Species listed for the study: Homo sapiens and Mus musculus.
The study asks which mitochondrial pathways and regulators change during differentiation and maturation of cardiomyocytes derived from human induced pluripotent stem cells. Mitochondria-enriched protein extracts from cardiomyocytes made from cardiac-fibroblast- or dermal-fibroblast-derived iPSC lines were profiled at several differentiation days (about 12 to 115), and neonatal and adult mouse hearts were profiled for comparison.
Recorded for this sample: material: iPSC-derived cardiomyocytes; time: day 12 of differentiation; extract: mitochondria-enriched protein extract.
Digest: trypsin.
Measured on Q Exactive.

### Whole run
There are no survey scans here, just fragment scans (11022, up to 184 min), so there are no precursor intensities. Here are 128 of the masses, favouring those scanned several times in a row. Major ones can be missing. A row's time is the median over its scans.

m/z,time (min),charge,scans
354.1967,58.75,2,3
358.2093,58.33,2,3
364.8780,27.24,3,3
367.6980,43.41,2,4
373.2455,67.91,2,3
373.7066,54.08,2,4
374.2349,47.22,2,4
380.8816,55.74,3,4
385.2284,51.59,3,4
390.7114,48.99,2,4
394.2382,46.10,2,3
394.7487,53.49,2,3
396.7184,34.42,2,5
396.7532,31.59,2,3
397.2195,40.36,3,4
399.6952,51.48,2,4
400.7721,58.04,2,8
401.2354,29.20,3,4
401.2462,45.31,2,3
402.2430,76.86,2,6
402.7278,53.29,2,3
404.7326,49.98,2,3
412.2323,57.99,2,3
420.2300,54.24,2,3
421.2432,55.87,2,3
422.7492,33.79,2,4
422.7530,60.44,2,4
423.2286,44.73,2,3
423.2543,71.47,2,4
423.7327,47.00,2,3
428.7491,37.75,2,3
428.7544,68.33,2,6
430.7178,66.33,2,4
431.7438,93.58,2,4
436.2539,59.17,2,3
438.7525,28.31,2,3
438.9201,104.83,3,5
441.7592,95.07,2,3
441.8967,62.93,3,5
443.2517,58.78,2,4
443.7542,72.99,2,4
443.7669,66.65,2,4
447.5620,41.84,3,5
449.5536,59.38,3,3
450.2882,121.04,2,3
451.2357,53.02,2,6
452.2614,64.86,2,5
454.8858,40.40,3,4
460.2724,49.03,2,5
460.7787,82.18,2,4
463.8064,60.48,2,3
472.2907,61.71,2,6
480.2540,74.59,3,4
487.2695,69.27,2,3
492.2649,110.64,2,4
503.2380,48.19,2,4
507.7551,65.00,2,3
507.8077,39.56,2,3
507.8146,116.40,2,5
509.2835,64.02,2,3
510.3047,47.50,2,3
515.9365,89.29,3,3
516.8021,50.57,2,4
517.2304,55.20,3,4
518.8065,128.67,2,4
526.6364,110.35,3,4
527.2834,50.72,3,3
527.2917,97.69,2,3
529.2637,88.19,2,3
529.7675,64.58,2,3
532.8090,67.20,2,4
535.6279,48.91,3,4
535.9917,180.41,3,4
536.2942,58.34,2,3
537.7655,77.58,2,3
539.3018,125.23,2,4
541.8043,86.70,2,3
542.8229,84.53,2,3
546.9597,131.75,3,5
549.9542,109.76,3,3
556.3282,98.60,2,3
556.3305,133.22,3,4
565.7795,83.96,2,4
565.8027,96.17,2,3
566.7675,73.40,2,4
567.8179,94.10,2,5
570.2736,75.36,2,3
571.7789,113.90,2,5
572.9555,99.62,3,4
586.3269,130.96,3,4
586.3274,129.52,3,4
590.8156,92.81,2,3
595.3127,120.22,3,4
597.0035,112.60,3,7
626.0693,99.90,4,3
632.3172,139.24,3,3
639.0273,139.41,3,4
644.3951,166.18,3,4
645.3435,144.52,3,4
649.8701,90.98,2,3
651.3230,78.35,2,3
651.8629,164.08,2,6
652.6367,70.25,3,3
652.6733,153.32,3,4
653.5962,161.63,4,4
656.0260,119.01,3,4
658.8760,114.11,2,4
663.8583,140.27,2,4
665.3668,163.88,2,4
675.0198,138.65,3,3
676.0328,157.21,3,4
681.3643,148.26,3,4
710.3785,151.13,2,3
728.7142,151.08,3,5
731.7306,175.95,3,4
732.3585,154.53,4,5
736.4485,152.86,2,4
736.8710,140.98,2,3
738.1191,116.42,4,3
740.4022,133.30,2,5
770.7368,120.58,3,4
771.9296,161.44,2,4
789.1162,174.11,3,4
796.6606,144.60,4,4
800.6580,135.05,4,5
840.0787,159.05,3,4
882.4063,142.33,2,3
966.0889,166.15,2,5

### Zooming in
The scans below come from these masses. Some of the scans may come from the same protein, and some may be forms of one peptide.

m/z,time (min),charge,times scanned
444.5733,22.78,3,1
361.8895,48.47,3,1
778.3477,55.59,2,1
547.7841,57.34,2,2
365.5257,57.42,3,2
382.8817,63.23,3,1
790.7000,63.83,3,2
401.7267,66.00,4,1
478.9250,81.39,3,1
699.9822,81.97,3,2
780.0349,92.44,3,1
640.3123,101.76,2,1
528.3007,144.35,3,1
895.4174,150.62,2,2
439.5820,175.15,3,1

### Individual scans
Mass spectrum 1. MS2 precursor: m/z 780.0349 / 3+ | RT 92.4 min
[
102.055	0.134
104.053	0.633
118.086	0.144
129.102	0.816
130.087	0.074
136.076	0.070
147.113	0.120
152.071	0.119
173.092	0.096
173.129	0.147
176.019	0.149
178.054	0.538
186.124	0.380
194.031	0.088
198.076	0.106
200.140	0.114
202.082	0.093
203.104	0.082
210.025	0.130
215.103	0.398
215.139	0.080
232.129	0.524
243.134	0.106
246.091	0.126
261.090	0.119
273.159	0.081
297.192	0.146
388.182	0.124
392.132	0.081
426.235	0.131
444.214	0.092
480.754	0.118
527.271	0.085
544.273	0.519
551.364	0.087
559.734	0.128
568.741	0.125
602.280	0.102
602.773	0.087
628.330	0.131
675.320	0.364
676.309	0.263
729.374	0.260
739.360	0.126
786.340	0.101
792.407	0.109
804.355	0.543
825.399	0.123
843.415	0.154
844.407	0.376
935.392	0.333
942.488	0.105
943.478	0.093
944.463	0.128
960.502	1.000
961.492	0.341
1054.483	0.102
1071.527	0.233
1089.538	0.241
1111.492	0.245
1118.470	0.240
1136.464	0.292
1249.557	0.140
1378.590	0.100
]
Identified fragments: 118.086 y1 +V; 232.129 y2 +N; 792.407 y7; 960.502 y9 +PA; 480.754 y9++; 1089.538 y10 +E; 273.159 b3 +SGK; 388.182 b4 +D; 544.273 b6 +GV; 675.320 b7 +M; 804.355 b8 +E; 935.392 b9 +M; 1136.464 b11 +NS; 568.741 b11++; 1249.557 b12 +I; 1378.590 b13 +E; 215.103 y2-NH3; 942.488 y9-H2O; 943.478 y9-NH3; 1071.527 y10-H2O; 786.340 b8-H2O; 1118.470 b11-H2O; 559.734 b11-H2O++; 186.124 int. GK; 200.140 int. AK; 202.082 int. NS; 203.104 int. TT; 215.139 int. IE-CO; 243.134 int. IE; 246.091 int. MN; 261.090 int. ME; 297.192 int. PAK; 392.132 int. MEM; 426.235 int. EPAK; 628.330 int. PAKETT; 102.055 imm E; 104.053 imm M
Candidate: SGKDGVMEMNSIEPAKETTTNV - 99%
From: Solute carrier family 2, facilitated glucose transporter member 3 (SLC2A3, P11169)

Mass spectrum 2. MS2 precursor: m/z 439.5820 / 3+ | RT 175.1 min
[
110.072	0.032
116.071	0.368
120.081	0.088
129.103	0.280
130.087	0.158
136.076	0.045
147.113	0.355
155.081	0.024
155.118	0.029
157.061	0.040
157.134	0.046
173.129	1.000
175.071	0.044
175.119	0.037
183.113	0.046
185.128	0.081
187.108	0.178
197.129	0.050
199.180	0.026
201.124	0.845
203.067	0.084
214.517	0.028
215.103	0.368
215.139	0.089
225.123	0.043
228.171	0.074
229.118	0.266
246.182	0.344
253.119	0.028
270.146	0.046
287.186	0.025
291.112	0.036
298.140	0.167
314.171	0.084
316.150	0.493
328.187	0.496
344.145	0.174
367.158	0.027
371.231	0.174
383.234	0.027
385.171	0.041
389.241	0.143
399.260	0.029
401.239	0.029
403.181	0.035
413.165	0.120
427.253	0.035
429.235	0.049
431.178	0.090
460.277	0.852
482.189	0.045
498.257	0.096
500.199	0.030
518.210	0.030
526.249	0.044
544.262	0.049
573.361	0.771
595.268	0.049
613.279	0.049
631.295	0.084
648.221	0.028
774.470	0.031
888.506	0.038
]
Identified fragments: 147.113 y1 +K; 246.182 y2 +V; 389.241 y3 +E[Methyl]; 460.277 y4 +A; 573.361 y5 +I; 287.186 y5++; 888.506 y8 +DSI; 201.124 b2 +SL; 316.150 b3 +D; 429.235 b4 +L; 544.262 b5 +D; 631.295 b6 +S; 129.103 y1-H2O; 130.087 y1-NH3; 228.171 y2-H2O; 371.231 y3-H2O; 183.113 b2-H2O; 298.140 b3-H2O; 526.249 b5-H2O; 613.279 b6-H2O; 173.129 a2; 401.239 a4; 157.134 int. IA-CO; 175.071 int. DS-CO; 185.128 int. IA; 187.108 int. AE[Methyl]-CO; 203.067 int. DS; 215.103 int. AE[Methyl]; 229.118 int. LD; 314.171 int. AE[Methyl]V; 328.187 int. IAE[Methyl]; 344.145 int. DLD; 427.253 int. IAE[Methyl]V; 431.178 int. DLDS
Candidate: SLDLDSIIAE[Methyl]VK - 90%
From: Keratin, type II cytoskeletal 1 (KRT1, P04264) (or a close relative), a common contaminant

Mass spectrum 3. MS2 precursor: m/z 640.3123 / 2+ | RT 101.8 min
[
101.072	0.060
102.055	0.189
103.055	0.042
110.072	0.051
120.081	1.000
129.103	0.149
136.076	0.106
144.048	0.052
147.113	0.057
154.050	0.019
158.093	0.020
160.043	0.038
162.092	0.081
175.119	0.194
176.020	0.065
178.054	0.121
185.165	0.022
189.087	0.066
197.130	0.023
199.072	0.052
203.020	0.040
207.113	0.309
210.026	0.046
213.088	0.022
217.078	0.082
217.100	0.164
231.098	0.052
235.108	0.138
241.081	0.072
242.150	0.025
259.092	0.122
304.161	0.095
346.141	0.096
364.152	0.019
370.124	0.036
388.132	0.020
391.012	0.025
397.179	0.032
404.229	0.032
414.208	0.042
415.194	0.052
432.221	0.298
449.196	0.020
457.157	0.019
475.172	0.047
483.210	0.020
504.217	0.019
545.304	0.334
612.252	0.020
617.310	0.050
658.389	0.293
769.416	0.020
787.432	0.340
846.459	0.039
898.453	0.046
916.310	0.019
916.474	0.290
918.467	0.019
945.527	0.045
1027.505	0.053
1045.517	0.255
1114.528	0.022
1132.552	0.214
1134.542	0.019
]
Identified fragments: 175.119 y1 +R; 545.304 y4 +E[Methyl]QV; 658.389 y5 +L; 787.432 y6 +E; 916.474 y7 +E; 1045.517 y8 +E; 235.108 b2 +YA; 364.152 b3 +E; 158.093 y1-NH3; 769.416 y6-H2O; 1027.505 y8-H2O; 217.100 b2-H2O; 346.141 b3-H2O; 207.113 a2; 231.098 int. EE-CO; 241.081 int. EE-H2O; 259.092 int. EE; 370.124 int. EEE-H2O; 388.132 int. EEE; 101.072 imm Q; 102.055 imm E; 136.076 imm Y
Candidate: YAEEELE[Methyl]QVR - 85%
From: Stromal interaction molecule 1 (STIM1, Q13586)

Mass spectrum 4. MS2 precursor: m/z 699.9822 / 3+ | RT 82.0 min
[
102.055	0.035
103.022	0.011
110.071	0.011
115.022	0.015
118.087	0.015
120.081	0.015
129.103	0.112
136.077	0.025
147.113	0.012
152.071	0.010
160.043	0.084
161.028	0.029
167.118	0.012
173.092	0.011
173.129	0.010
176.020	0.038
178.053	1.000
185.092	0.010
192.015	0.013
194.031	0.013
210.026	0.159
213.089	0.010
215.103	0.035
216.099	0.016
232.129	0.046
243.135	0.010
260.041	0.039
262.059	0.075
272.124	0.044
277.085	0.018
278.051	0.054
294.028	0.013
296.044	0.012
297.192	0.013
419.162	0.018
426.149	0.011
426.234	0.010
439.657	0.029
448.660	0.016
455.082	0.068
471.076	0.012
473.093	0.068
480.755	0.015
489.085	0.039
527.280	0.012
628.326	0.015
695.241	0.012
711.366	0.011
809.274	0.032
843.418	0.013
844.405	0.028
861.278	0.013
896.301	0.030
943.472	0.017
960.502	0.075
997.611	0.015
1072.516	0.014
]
Against scan 1, the neutral mass is about 240.16 Da lighter. The peaks in common include scan 1's y1, y2, y9 and y9++. Shifted by that mass: that scan's b9 to 695.241 (b6 here).
Identified fragments: 118.087 y1 +V; 232.129 y2 +N; 960.502 y9; 480.755 y9++; 272.124 b3 +DGV; 419.162 b4 +M[Oxidation]; 695.241 b6 +EM[Oxidation]; 809.274 b7 +N; 215.103 y2-NH3; 943.472 y9-NH3; 1072.516 y10-NH3; 102.055 imm E
Candidate: DGVM[Oxidation]EM[Oxidation]NSIEPAKETTTNV - 90%
From: Solute carrier family 2, facilitated glucose transporter member 3 (SLC2A3, P11169)

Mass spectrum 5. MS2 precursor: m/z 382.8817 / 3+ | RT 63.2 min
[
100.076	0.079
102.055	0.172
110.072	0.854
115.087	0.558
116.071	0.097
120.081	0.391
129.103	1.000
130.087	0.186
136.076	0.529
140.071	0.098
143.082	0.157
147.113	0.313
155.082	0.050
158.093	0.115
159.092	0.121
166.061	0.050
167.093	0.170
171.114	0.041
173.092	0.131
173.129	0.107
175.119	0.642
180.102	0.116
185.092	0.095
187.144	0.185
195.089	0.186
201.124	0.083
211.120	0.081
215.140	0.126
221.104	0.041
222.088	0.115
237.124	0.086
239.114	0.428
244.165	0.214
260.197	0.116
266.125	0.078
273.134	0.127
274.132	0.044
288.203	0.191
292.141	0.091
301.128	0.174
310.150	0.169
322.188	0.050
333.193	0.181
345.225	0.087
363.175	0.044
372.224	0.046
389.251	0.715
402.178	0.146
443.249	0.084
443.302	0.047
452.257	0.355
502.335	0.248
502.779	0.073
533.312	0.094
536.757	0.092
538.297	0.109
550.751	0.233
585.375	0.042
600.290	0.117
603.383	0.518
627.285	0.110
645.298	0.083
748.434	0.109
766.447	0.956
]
Identified fragments: 175.119 y1 +R; 288.203 y2 +I; 389.251 y3 +T; 502.335 y4 +I; 603.383 y5 +T; 766.447 y6 +Y; 452.257 y7++ +H; 502.779 y8++ +T; 538.297 y9++ +A; 143.082 b2 +AA; 645.298 b6; 158.093 y1-NH3; 372.224 y3-NH3; 585.375 y5-H2O; 748.434 y6-H2O; 443.249 y7-H2O++; 363.175 b4-H2O; 627.285 b6-H2O; 115.087 a2; 155.082 int. AT-H2O; 173.092 int. AT; 187.144 int. TI-CO; 211.120 int. TH-CO; 215.140 int. TI; 221.104 int. TH-H2O; 239.114 int. TH; 273.134 int. HY-CO; 292.141 int. ATH-H2O; 301.128 int. HY; 310.150 int. ATH; 402.178 int. THY; 110.072 imm H; 136.076 imm Y
Candidate: AATHYTITIR - 99%
From: Tenascin (TNC, P24821)

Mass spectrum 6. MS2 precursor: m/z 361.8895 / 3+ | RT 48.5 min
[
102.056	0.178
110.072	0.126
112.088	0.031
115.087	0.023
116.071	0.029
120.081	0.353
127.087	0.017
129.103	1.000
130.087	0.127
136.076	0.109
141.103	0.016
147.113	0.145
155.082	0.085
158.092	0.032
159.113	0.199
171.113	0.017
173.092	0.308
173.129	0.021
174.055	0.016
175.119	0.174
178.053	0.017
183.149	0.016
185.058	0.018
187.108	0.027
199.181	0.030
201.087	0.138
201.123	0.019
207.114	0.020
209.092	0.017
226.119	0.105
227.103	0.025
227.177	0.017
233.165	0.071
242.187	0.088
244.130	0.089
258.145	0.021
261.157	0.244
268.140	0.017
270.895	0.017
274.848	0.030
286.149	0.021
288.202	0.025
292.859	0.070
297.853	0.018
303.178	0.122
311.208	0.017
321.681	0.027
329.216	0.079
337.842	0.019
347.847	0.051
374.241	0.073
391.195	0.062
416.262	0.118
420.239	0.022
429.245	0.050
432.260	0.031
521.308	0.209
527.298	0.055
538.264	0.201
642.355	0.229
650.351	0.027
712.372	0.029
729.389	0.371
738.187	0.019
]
Identified fragments: 175.119 y1 +R; 303.178 y2 +Q; 416.262 y3 +I; 642.355 y5 +PE; 321.681 y5++; 729.389 y6 +S; 429.245 y7++ +K; 227.177 b2 +IL; 158.092 y1-NH3; 286.149 y2-NH3; 527.298 y4-H2O; 420.239 y7-H2O++; 199.181 a2; 311.208 int. LKS-H2O; 329.216 int. LKS; 102.056 imm E; 112.088 imm R-NH3
Candidate: ILKSPEIQR - 95%
From: Large ribosomal subunit protein uL4 (RPL4, P36578)

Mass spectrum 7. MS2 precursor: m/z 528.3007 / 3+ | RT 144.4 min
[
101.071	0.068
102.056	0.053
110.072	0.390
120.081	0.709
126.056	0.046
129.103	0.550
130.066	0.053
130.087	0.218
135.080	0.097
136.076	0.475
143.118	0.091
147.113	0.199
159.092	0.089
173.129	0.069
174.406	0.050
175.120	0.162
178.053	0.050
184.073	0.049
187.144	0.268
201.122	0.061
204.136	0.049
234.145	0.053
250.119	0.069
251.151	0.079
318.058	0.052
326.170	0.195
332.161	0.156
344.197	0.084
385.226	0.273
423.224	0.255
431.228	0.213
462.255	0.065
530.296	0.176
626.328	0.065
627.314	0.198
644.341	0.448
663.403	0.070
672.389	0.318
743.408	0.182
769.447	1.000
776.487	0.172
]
Identified fragments: 147.113 y1 +K; 234.145 y2 +S; 462.255 y4 +DL; 672.389 y6 +PL; 769.447 y7 +P; 385.226 y7++; 332.161 b3 +SPF; 431.228 b4 +V; 530.296 b5 +V; 644.341 b6 +N; 743.408 b7 +V; 129.103 y1-H2O; 130.087 y1-NH3; 626.328 b6-H2O; 627.314 b6-NH3; 173.129 int. LS-CO; 201.122 int. LS; 326.170 int. PLD; 344.197 int. PFV; 423.224 int. PPLD; 120.081 imm F
Candidate: SPFVVNVAPPLDLSK - 99%
From: Filamin-C (FLNC, Q14315)

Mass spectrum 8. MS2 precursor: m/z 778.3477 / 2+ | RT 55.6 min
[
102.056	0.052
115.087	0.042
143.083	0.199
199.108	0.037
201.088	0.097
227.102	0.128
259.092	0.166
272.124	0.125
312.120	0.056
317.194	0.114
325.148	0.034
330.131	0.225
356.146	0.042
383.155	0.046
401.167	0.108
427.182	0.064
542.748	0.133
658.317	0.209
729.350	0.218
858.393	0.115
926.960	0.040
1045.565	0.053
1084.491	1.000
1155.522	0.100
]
Identified fragments: 317.194 y3 +AAR; 658.317 y6 +PED; 729.350 y7 +A; 858.393 y8 +E; 1084.491 y10 +PE; 542.748 y10++; 1155.522 y11 +A; 143.083 b2 +AA; 272.124 b3 +E; 401.167 b4 +E; 383.155 b4-H2O; 115.087 a2; 199.108 int. PE-CO; 201.088 int. AE; 227.102 int. PE; 259.092 int. EE; 312.120 int. AEE-H2O; 330.131 int. AEE; 356.146 int. PEE; 427.182 int. EEAP; 102.056 imm E
Candidate: AAEEAPEEAPEDAAR - 99%
From: Protein lin-28 homolog A (LIN28A, Q9H9Z2)

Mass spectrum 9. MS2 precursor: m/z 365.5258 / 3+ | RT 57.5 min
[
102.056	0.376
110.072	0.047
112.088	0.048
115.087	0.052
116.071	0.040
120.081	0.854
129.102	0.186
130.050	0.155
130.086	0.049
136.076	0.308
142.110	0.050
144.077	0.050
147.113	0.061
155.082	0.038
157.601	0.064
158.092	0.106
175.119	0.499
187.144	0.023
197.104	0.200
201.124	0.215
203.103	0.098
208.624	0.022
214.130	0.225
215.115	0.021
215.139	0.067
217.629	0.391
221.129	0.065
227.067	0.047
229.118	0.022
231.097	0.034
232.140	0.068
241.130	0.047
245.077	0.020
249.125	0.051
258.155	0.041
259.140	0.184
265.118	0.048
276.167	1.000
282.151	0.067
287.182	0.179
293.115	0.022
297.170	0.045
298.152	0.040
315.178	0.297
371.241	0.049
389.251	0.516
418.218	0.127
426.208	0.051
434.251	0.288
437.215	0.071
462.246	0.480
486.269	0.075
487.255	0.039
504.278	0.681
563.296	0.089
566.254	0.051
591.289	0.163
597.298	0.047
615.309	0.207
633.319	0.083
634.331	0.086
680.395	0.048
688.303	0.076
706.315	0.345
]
Identified fragments: 175.119 y1 +R; 276.167 y2 +T; 389.251 y3 +I; 504.278 y4 +D; 633.319 y5 +E; 214.130 b2 +GR; 315.178 b3 +T; 158.092 b3++; 462.246 b4 +F; 591.289 b5 +E; 706.315 b6 +D; 258.155 y2-H2O; 259.140 y2-NH3; 371.241 y3-H2O; 486.269 y4-H2O; 487.255 y4-NH3; 615.309 y5-H2O; 197.104 b2-NH3; 297.170 b3-H2O; 298.152 b3-NH3; 688.303 b6-H2O; 287.182 a3; 434.251 a4; 563.296 a5; 187.144 int. IT-CO; 201.124 int. DI-CO; 215.139 int. IT; 221.129 int. TF-CO; 227.067 int. ED-H2O; 229.118 int. DI; 245.077 int. ED; 249.125 int. TF; 102.056 imm E; 112.088 imm R-NH3; 120.081 imm F
Candidate: GRTFEDITR - 99%
From: Solute carrier family 2, facilitated glucose transporter member 3 (SLC2A3, P11169) (or a close relative)

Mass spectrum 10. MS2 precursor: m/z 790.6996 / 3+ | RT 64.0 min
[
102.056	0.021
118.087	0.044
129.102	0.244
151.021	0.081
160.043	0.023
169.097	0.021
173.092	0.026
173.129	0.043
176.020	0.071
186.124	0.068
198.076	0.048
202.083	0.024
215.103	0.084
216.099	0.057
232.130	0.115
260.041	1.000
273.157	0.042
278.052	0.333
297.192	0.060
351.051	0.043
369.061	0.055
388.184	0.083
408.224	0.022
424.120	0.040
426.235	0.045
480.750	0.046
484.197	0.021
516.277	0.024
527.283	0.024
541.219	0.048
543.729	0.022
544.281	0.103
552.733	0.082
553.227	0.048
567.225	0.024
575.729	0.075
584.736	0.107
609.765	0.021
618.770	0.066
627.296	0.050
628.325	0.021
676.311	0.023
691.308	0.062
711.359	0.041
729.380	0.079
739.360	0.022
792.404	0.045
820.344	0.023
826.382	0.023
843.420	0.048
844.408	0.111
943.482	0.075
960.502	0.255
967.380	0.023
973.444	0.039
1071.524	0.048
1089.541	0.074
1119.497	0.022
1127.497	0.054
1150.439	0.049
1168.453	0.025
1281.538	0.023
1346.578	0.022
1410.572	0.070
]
Relative to scan 1, the neutral mass is about 31.99 Da heavier. The peaks in common include scan 1's b4, b6, y1, y2, y7, y9, y9++ and y10. Moved by the same mass, divided by the ion's charge: scan 1's b9 to 967.380, b11 to 1168.453, b11++ to 584.736, b12 to 1281.538, b13 to 1410.572.
Identified fragments: 118.087 y1 +V; 232.130 y2 +N; 792.404 y7; 960.502 y9 +PA; 480.750 y9++; 1089.541 y10 +E; 273.157 b3 +SGK; 388.184 b4 +D; 544.281 b6 +GV; 691.308 b7 +M[Oxidation]; 820.344 b8 +E; 967.380 b9 +M[Oxidation]; 484.197 b9++; 541.219 b10++ +N; 1168.453 b11 +S; 584.736 b11++; 1281.538 b12 +I; 1410.572 b13 +E; 215.103 y2-NH3; 943.482 y9-NH3; 1071.524 y10-H2O; 1150.439 b11-H2O; 575.729 b11-H2O++; 516.277 a6; 297.192 int. PAK; 424.120 int. M[Oxidation]EM[Oxidation]; 426.235 int. EPAK; 527.283 int. PAKET; 102.056 imm E
Candidate: SGKDGVM[Oxidation]EM[Oxidation]NSIEPAKETTTNV - 99%
From: Solute carrier family 2, facilitated glucose transporter member 3 (SLC2A3, P11169)

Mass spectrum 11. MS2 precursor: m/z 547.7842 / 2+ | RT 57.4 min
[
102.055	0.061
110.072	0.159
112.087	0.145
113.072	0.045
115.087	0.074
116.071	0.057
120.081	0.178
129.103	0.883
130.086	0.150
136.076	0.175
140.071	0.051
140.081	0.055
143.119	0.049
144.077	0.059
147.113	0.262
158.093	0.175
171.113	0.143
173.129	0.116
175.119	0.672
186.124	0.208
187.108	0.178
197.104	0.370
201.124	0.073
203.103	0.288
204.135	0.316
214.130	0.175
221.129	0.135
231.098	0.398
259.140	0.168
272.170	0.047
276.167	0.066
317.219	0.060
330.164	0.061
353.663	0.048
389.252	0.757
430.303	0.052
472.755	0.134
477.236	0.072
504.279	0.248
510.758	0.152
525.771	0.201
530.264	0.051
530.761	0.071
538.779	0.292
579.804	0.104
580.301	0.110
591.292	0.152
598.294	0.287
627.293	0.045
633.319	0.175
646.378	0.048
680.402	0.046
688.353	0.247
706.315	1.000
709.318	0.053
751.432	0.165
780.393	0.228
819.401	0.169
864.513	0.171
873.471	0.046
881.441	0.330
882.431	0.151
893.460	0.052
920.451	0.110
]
Same neutral mass as scan 9, in a different charge state and at about the same time. Recurring here: scan 9's b2, b5, b6, y1, y2, y3, y4 and y5.
Identified fragments: 175.119 y1 +R; 276.167 y2 +T; 389.252 y3 +I; 504.279 y4 +D; 633.319 y5 +E; 780.393 y6 +F; 881.441 y7 +T; 214.130 b2 +GR; 591.292 b5 +TFE; 706.315 b6 +D; 353.663 b6++; 819.401 b7 +I; 920.451 b8 +T; 158.093 y1-NH3; 259.140 y2-NH3; 510.758 y8-NH3++; 197.104 b2-NH3; 538.779 prec-H2O++; 102.055 imm E; 112.087 imm R-NH3; 120.081 imm F
Candidate: GRTFEDITR - 99%
From: Solute carrier family 2, facilitated glucose transporter member 3 (SLC2A3, P11169) (or a close relative)

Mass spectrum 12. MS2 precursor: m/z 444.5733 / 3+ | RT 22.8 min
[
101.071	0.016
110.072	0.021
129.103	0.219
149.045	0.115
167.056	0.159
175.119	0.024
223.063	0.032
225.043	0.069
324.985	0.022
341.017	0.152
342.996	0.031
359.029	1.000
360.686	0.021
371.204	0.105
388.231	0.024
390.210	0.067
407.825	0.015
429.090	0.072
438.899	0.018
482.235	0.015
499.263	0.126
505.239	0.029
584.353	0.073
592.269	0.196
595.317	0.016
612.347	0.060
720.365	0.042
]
Identified fragments: 175.119 y1 +R; 390.210 y3 +QS; 505.239 y4 +D; 592.269 y5 +S; 720.365 y6 +K; 360.686 y6++; 371.204 b3 +RVD; 499.263 b4 +Q; 612.347 b5 +L; 482.235 b4-NH3; 595.317 b5-NH3; 584.353 a5; 438.899 prec-NH3+++; 101.071 imm Q
Candidate: RVDQLKSDQSR - 99%
From: Keratin, type II cytoskeletal 1 (KRT1, P04264) (or a close relative), a common contaminant

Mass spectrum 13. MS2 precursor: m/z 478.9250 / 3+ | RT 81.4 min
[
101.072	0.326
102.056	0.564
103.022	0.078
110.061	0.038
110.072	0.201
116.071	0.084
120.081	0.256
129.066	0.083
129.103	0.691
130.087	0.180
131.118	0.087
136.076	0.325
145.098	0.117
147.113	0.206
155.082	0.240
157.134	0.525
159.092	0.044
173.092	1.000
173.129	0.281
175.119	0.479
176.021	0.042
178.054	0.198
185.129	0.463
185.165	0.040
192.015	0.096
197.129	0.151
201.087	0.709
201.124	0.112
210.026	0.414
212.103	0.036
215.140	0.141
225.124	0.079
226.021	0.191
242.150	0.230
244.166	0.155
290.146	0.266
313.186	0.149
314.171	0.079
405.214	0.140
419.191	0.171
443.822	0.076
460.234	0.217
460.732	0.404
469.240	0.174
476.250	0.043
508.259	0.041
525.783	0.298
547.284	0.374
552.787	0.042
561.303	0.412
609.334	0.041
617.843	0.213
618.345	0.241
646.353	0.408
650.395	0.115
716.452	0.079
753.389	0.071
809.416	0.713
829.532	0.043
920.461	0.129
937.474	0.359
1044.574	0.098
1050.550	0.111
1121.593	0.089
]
Identified fragments: 175.119 y1 +R; 1050.550 y9; 525.783 y9++; 1121.593 y10 +A; 561.303 y10++; 617.843 y11++ +L; 201.087 b2 +EA; 314.171 b3 +L; 552.787 y10-NH3++; 609.334 y11-NH3++; 102.056 a1; 173.092 a2; 110.072 imm H; 618.345 y11++ isotope
Candidate: EALASHLRSSAHR - 90%
From: Zinc finger homeobox protein 2 (ZFHX2, Q9C0A1)

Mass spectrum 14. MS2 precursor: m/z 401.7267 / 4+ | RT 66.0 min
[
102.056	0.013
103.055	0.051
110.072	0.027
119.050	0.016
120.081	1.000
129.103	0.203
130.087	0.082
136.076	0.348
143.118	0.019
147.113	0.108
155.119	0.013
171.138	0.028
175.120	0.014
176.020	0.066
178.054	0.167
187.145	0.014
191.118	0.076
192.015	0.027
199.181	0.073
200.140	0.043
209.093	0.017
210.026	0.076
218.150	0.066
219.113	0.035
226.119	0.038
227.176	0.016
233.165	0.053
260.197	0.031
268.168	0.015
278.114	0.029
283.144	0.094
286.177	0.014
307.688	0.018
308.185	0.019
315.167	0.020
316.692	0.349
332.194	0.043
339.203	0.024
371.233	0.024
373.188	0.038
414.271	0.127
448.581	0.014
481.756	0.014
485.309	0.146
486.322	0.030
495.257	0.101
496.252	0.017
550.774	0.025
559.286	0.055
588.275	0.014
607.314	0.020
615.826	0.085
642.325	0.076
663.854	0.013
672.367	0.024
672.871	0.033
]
Identified fragments: 147.113 y1 +K; 218.150 y2 +A; 332.194 y3 +N; 283.144 y7+++; 559.286 y9++ +NR; 373.188 y9+++; 615.826 y10++ +I; 672.367 y11++ +L; 448.581 y11+++; 129.103 y1-H2O; 130.087 y1-NH3; 200.140 y2-H2O; 315.167 y3-NH3; 550.774 y9-NH3++; 607.314 y10-NH3++; 663.854 y11-NH3++; 233.165 a2; 199.181 int. LL-CO; 227.176 int. LL; 102.056 imm E; 120.081 imm F; 672.871 y11++ isotope
Candidate: FLLINRKEEENAK - 99%
From: Solute carrier family 2, facilitated glucose transporter member 3 (SLC2A3, P11169)

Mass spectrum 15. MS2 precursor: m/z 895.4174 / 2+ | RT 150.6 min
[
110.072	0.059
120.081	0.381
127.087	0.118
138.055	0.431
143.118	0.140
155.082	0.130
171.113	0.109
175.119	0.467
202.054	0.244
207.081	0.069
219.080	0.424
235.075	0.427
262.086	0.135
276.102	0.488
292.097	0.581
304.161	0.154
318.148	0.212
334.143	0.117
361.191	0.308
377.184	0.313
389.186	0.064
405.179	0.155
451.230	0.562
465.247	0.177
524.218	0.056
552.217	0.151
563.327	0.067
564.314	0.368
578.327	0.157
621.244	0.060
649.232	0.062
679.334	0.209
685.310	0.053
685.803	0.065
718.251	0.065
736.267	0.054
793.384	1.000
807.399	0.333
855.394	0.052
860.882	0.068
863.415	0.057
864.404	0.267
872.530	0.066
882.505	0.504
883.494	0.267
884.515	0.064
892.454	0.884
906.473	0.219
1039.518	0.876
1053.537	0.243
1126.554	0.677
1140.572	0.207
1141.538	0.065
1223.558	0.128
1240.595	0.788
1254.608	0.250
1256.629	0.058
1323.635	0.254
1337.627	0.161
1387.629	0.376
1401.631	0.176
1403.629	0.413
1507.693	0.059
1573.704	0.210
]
Identified fragments: 175.119 y1 +R; 304.161 y2 +E; 451.230 y3 +F; 564.314 y4 +I; 793.384 y6 +ND; 906.473 y7 +L; 1053.537 y8 +F; 1140.572 y9 +S; 1254.608 y10 +N; 219.080 b2 +AM[Oxidation]; 276.102 b3 +G; 389.186 b4 +I; 155.082 b2-CH4SO; 361.191 a4; 863.415 prec-CH4SO++; 318.148 int. M[Oxidation]GI; 120.081 imm F
Candidate: AM[Oxidation]GIM[Oxidation]NSFLNDIFER - 99%
From: Putative histone H2B type 2-C (H2BC20P, Q6DN03) (or a close relative)

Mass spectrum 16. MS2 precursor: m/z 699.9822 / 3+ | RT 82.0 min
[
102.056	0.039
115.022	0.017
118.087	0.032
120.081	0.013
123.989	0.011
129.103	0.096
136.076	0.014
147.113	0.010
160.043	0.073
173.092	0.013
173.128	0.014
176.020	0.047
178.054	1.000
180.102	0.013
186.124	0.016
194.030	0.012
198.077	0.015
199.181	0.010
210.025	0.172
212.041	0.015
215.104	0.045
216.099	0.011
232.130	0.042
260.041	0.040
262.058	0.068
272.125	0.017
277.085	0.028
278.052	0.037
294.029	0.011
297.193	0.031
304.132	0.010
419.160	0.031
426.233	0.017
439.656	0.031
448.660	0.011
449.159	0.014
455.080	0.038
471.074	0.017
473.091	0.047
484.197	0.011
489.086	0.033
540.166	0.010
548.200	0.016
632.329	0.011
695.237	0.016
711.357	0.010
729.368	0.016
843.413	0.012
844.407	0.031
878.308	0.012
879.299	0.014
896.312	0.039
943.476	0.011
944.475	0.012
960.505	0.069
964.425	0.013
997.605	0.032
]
The same precursor as scan 4 and at about the same time. Shared peaks include scan 4's b3, b4, b6, y1, y2 and y9.
Identified fragments: 118.087 y1 +V; 232.130 y2 +N; 960.505 y9; 272.125 b3 +DGV; 419.160 b4 +M[Oxidation]; 548.200 b5 +E; 695.237 b6 +M[Oxidation]; 896.312 b8 +NS; 215.104 y2-NH3; 943.476 y9-NH3; 878.308 b8-H2O; 879.299 b8-NH3; 102.056 imm E; 944.475 y9-NH3 isotope
Candidate: DGVM[Oxidation]EM[Oxidation]NSIEPAKETTTNV - 90%
From: Solute carrier family 2, facilitated glucose transporter member 3 (SLC2A3, P11169)

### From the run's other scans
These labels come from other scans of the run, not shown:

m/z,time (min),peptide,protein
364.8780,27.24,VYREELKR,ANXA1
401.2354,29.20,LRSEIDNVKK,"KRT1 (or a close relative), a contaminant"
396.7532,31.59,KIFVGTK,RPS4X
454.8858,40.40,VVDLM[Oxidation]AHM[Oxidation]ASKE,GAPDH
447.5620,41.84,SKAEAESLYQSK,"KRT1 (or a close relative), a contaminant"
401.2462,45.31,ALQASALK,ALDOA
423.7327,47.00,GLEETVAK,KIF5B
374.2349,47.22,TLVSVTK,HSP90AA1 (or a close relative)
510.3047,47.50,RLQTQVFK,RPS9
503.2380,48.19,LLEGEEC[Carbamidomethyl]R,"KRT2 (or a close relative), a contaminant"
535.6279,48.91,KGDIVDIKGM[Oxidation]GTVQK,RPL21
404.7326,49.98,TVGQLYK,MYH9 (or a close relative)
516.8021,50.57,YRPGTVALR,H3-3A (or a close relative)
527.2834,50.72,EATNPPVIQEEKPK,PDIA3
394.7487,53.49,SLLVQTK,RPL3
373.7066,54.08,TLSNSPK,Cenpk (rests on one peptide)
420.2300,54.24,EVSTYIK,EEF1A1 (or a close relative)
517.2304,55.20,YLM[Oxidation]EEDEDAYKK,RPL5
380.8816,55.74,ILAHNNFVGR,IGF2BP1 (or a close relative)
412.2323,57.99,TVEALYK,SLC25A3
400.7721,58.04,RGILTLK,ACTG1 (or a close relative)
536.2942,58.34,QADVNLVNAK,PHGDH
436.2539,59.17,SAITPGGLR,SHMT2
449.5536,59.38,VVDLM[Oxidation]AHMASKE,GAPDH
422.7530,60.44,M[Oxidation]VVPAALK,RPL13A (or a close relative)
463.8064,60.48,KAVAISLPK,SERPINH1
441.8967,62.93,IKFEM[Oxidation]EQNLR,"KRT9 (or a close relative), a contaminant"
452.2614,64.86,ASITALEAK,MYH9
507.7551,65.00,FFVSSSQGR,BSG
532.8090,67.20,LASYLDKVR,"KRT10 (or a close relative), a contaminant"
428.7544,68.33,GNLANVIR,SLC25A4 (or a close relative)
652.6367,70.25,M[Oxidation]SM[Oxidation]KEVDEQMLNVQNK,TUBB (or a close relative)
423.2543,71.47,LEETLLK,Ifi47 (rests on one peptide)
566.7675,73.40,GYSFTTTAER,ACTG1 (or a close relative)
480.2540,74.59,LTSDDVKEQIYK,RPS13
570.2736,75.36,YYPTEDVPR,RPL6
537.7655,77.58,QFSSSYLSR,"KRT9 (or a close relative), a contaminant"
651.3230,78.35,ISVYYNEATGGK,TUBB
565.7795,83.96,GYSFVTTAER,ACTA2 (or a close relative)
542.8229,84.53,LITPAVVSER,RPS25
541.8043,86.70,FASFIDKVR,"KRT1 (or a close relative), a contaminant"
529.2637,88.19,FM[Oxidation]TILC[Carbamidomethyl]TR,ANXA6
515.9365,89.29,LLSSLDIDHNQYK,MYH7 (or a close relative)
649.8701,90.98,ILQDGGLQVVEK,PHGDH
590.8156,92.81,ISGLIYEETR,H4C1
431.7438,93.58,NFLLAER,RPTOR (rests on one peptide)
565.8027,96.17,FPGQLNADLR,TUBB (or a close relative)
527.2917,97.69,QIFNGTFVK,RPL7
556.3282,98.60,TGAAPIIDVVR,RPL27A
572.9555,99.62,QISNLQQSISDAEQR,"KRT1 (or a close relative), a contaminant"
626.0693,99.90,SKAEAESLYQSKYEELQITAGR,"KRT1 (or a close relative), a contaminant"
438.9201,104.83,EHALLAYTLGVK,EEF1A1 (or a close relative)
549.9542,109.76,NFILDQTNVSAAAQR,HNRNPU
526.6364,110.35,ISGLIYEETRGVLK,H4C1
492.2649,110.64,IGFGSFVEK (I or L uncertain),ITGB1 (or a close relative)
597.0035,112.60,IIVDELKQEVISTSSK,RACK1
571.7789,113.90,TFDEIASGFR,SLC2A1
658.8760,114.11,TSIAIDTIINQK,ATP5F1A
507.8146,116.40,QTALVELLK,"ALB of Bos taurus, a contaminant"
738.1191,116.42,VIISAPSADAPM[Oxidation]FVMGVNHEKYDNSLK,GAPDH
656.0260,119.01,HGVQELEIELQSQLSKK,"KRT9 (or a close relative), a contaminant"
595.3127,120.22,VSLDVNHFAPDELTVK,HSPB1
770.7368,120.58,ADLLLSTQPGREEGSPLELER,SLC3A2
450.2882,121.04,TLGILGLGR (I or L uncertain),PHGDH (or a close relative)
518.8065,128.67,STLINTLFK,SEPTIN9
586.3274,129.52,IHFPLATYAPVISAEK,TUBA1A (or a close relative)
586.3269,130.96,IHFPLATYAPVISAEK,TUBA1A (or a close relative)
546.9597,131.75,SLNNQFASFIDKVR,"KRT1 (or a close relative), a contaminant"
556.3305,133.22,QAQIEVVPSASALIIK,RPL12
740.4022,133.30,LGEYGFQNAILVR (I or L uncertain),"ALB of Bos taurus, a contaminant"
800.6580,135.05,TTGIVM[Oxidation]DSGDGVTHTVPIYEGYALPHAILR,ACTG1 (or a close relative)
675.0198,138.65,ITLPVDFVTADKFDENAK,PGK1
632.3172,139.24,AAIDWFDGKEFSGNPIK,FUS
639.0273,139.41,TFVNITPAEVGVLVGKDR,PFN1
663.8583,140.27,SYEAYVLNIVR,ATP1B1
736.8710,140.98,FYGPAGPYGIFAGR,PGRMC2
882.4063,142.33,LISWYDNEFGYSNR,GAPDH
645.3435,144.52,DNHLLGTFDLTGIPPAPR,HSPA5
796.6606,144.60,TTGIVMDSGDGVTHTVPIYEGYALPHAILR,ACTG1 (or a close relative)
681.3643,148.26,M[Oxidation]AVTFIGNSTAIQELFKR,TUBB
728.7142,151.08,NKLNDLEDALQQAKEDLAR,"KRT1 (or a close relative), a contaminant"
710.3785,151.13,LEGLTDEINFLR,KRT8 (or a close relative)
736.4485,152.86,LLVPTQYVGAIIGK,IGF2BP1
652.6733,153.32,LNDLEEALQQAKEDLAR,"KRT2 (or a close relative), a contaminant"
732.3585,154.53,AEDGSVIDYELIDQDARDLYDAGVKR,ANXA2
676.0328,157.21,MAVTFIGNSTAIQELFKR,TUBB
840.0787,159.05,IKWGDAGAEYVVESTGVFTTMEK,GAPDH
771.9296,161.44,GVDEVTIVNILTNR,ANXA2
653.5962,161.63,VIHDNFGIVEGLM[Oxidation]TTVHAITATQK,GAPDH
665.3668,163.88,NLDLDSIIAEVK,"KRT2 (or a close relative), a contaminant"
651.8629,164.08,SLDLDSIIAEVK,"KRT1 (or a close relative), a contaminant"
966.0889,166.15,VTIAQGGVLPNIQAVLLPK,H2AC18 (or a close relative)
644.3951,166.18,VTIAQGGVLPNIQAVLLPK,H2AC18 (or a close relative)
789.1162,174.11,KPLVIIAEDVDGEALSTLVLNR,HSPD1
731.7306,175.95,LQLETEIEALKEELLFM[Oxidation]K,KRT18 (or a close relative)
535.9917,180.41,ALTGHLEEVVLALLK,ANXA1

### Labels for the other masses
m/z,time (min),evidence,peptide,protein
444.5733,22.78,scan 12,RVDQLKSDQSR,"KRT1 (or a close relative), a contaminant"
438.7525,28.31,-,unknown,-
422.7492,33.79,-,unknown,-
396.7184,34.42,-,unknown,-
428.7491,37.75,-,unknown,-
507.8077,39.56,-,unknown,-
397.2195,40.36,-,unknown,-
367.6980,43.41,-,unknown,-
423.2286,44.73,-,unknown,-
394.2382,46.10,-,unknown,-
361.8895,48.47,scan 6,ILKSPEIQR,RPL4
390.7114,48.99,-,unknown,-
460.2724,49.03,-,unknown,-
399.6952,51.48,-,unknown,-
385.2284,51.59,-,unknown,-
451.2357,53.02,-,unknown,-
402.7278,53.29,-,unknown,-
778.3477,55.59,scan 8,AAEEAPEEAPEDAAR,LIN28A
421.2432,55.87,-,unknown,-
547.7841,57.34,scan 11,GRTFEDITR,SLC2A3 (or a close relative)
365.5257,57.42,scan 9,GRTFEDITR,SLC2A3 (or a close relative)
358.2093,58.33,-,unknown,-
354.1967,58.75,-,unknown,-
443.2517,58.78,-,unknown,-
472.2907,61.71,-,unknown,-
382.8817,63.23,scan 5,AATHYTITIR,TNC
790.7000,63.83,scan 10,SGKDGVM[Oxidation]EM[Oxidation]NSIEPAKETTTNV,SLC2A3
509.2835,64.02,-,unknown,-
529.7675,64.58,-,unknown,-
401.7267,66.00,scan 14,FLLINRKEEENAK,SLC2A3
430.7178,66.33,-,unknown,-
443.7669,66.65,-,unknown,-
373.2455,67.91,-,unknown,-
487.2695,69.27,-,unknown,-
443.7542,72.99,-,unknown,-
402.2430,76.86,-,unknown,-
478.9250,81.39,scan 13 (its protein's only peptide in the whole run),EALASHLRSSAHR,ZFHX2 (rests on one peptide)
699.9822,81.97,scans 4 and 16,DGVM[Oxidation]EM[Oxidation]NSIEPAKETTTNV,SLC2A3
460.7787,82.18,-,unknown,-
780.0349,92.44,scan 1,SGKDGVMEMNSIEPAKETTTNV,SLC2A3
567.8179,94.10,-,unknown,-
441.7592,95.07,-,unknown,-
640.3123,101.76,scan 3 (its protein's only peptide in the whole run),YAEEELE[Methyl]QVR,STIM1 (rests on one peptide)
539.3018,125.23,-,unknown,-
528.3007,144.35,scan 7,SPFVVNVAPPLDLSK,FLNC
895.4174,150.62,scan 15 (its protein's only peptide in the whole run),AM[Oxidation]GIM[Oxidation]NSFLNDIFER,H2BC20P (or a close relative) (rests on one peptide)
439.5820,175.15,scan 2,SLDLDSIIAE[Methyl]VK,"KRT1 (or a close relative), a contaminant"

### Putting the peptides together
- Scans 1, 4, 9, 10, 11, 14 and 16: 4 peptides of Solute carrier family 2, facilitated glucose transporter member 3 (SLC2A3, P11169). These scans cover residues 211-223, 455-463 and 475-496 of its 496 residues. 1 of the peptides could also come from a close relative.
- Scans 2 and 12: 2 peptides of Keratin, type II cytoskeletal 1 (KRT1, P04264), a common contaminant. These scans cover residues 241-251 and 344-355 of its 644 residues. 1 of the peptides could also come from a close relative.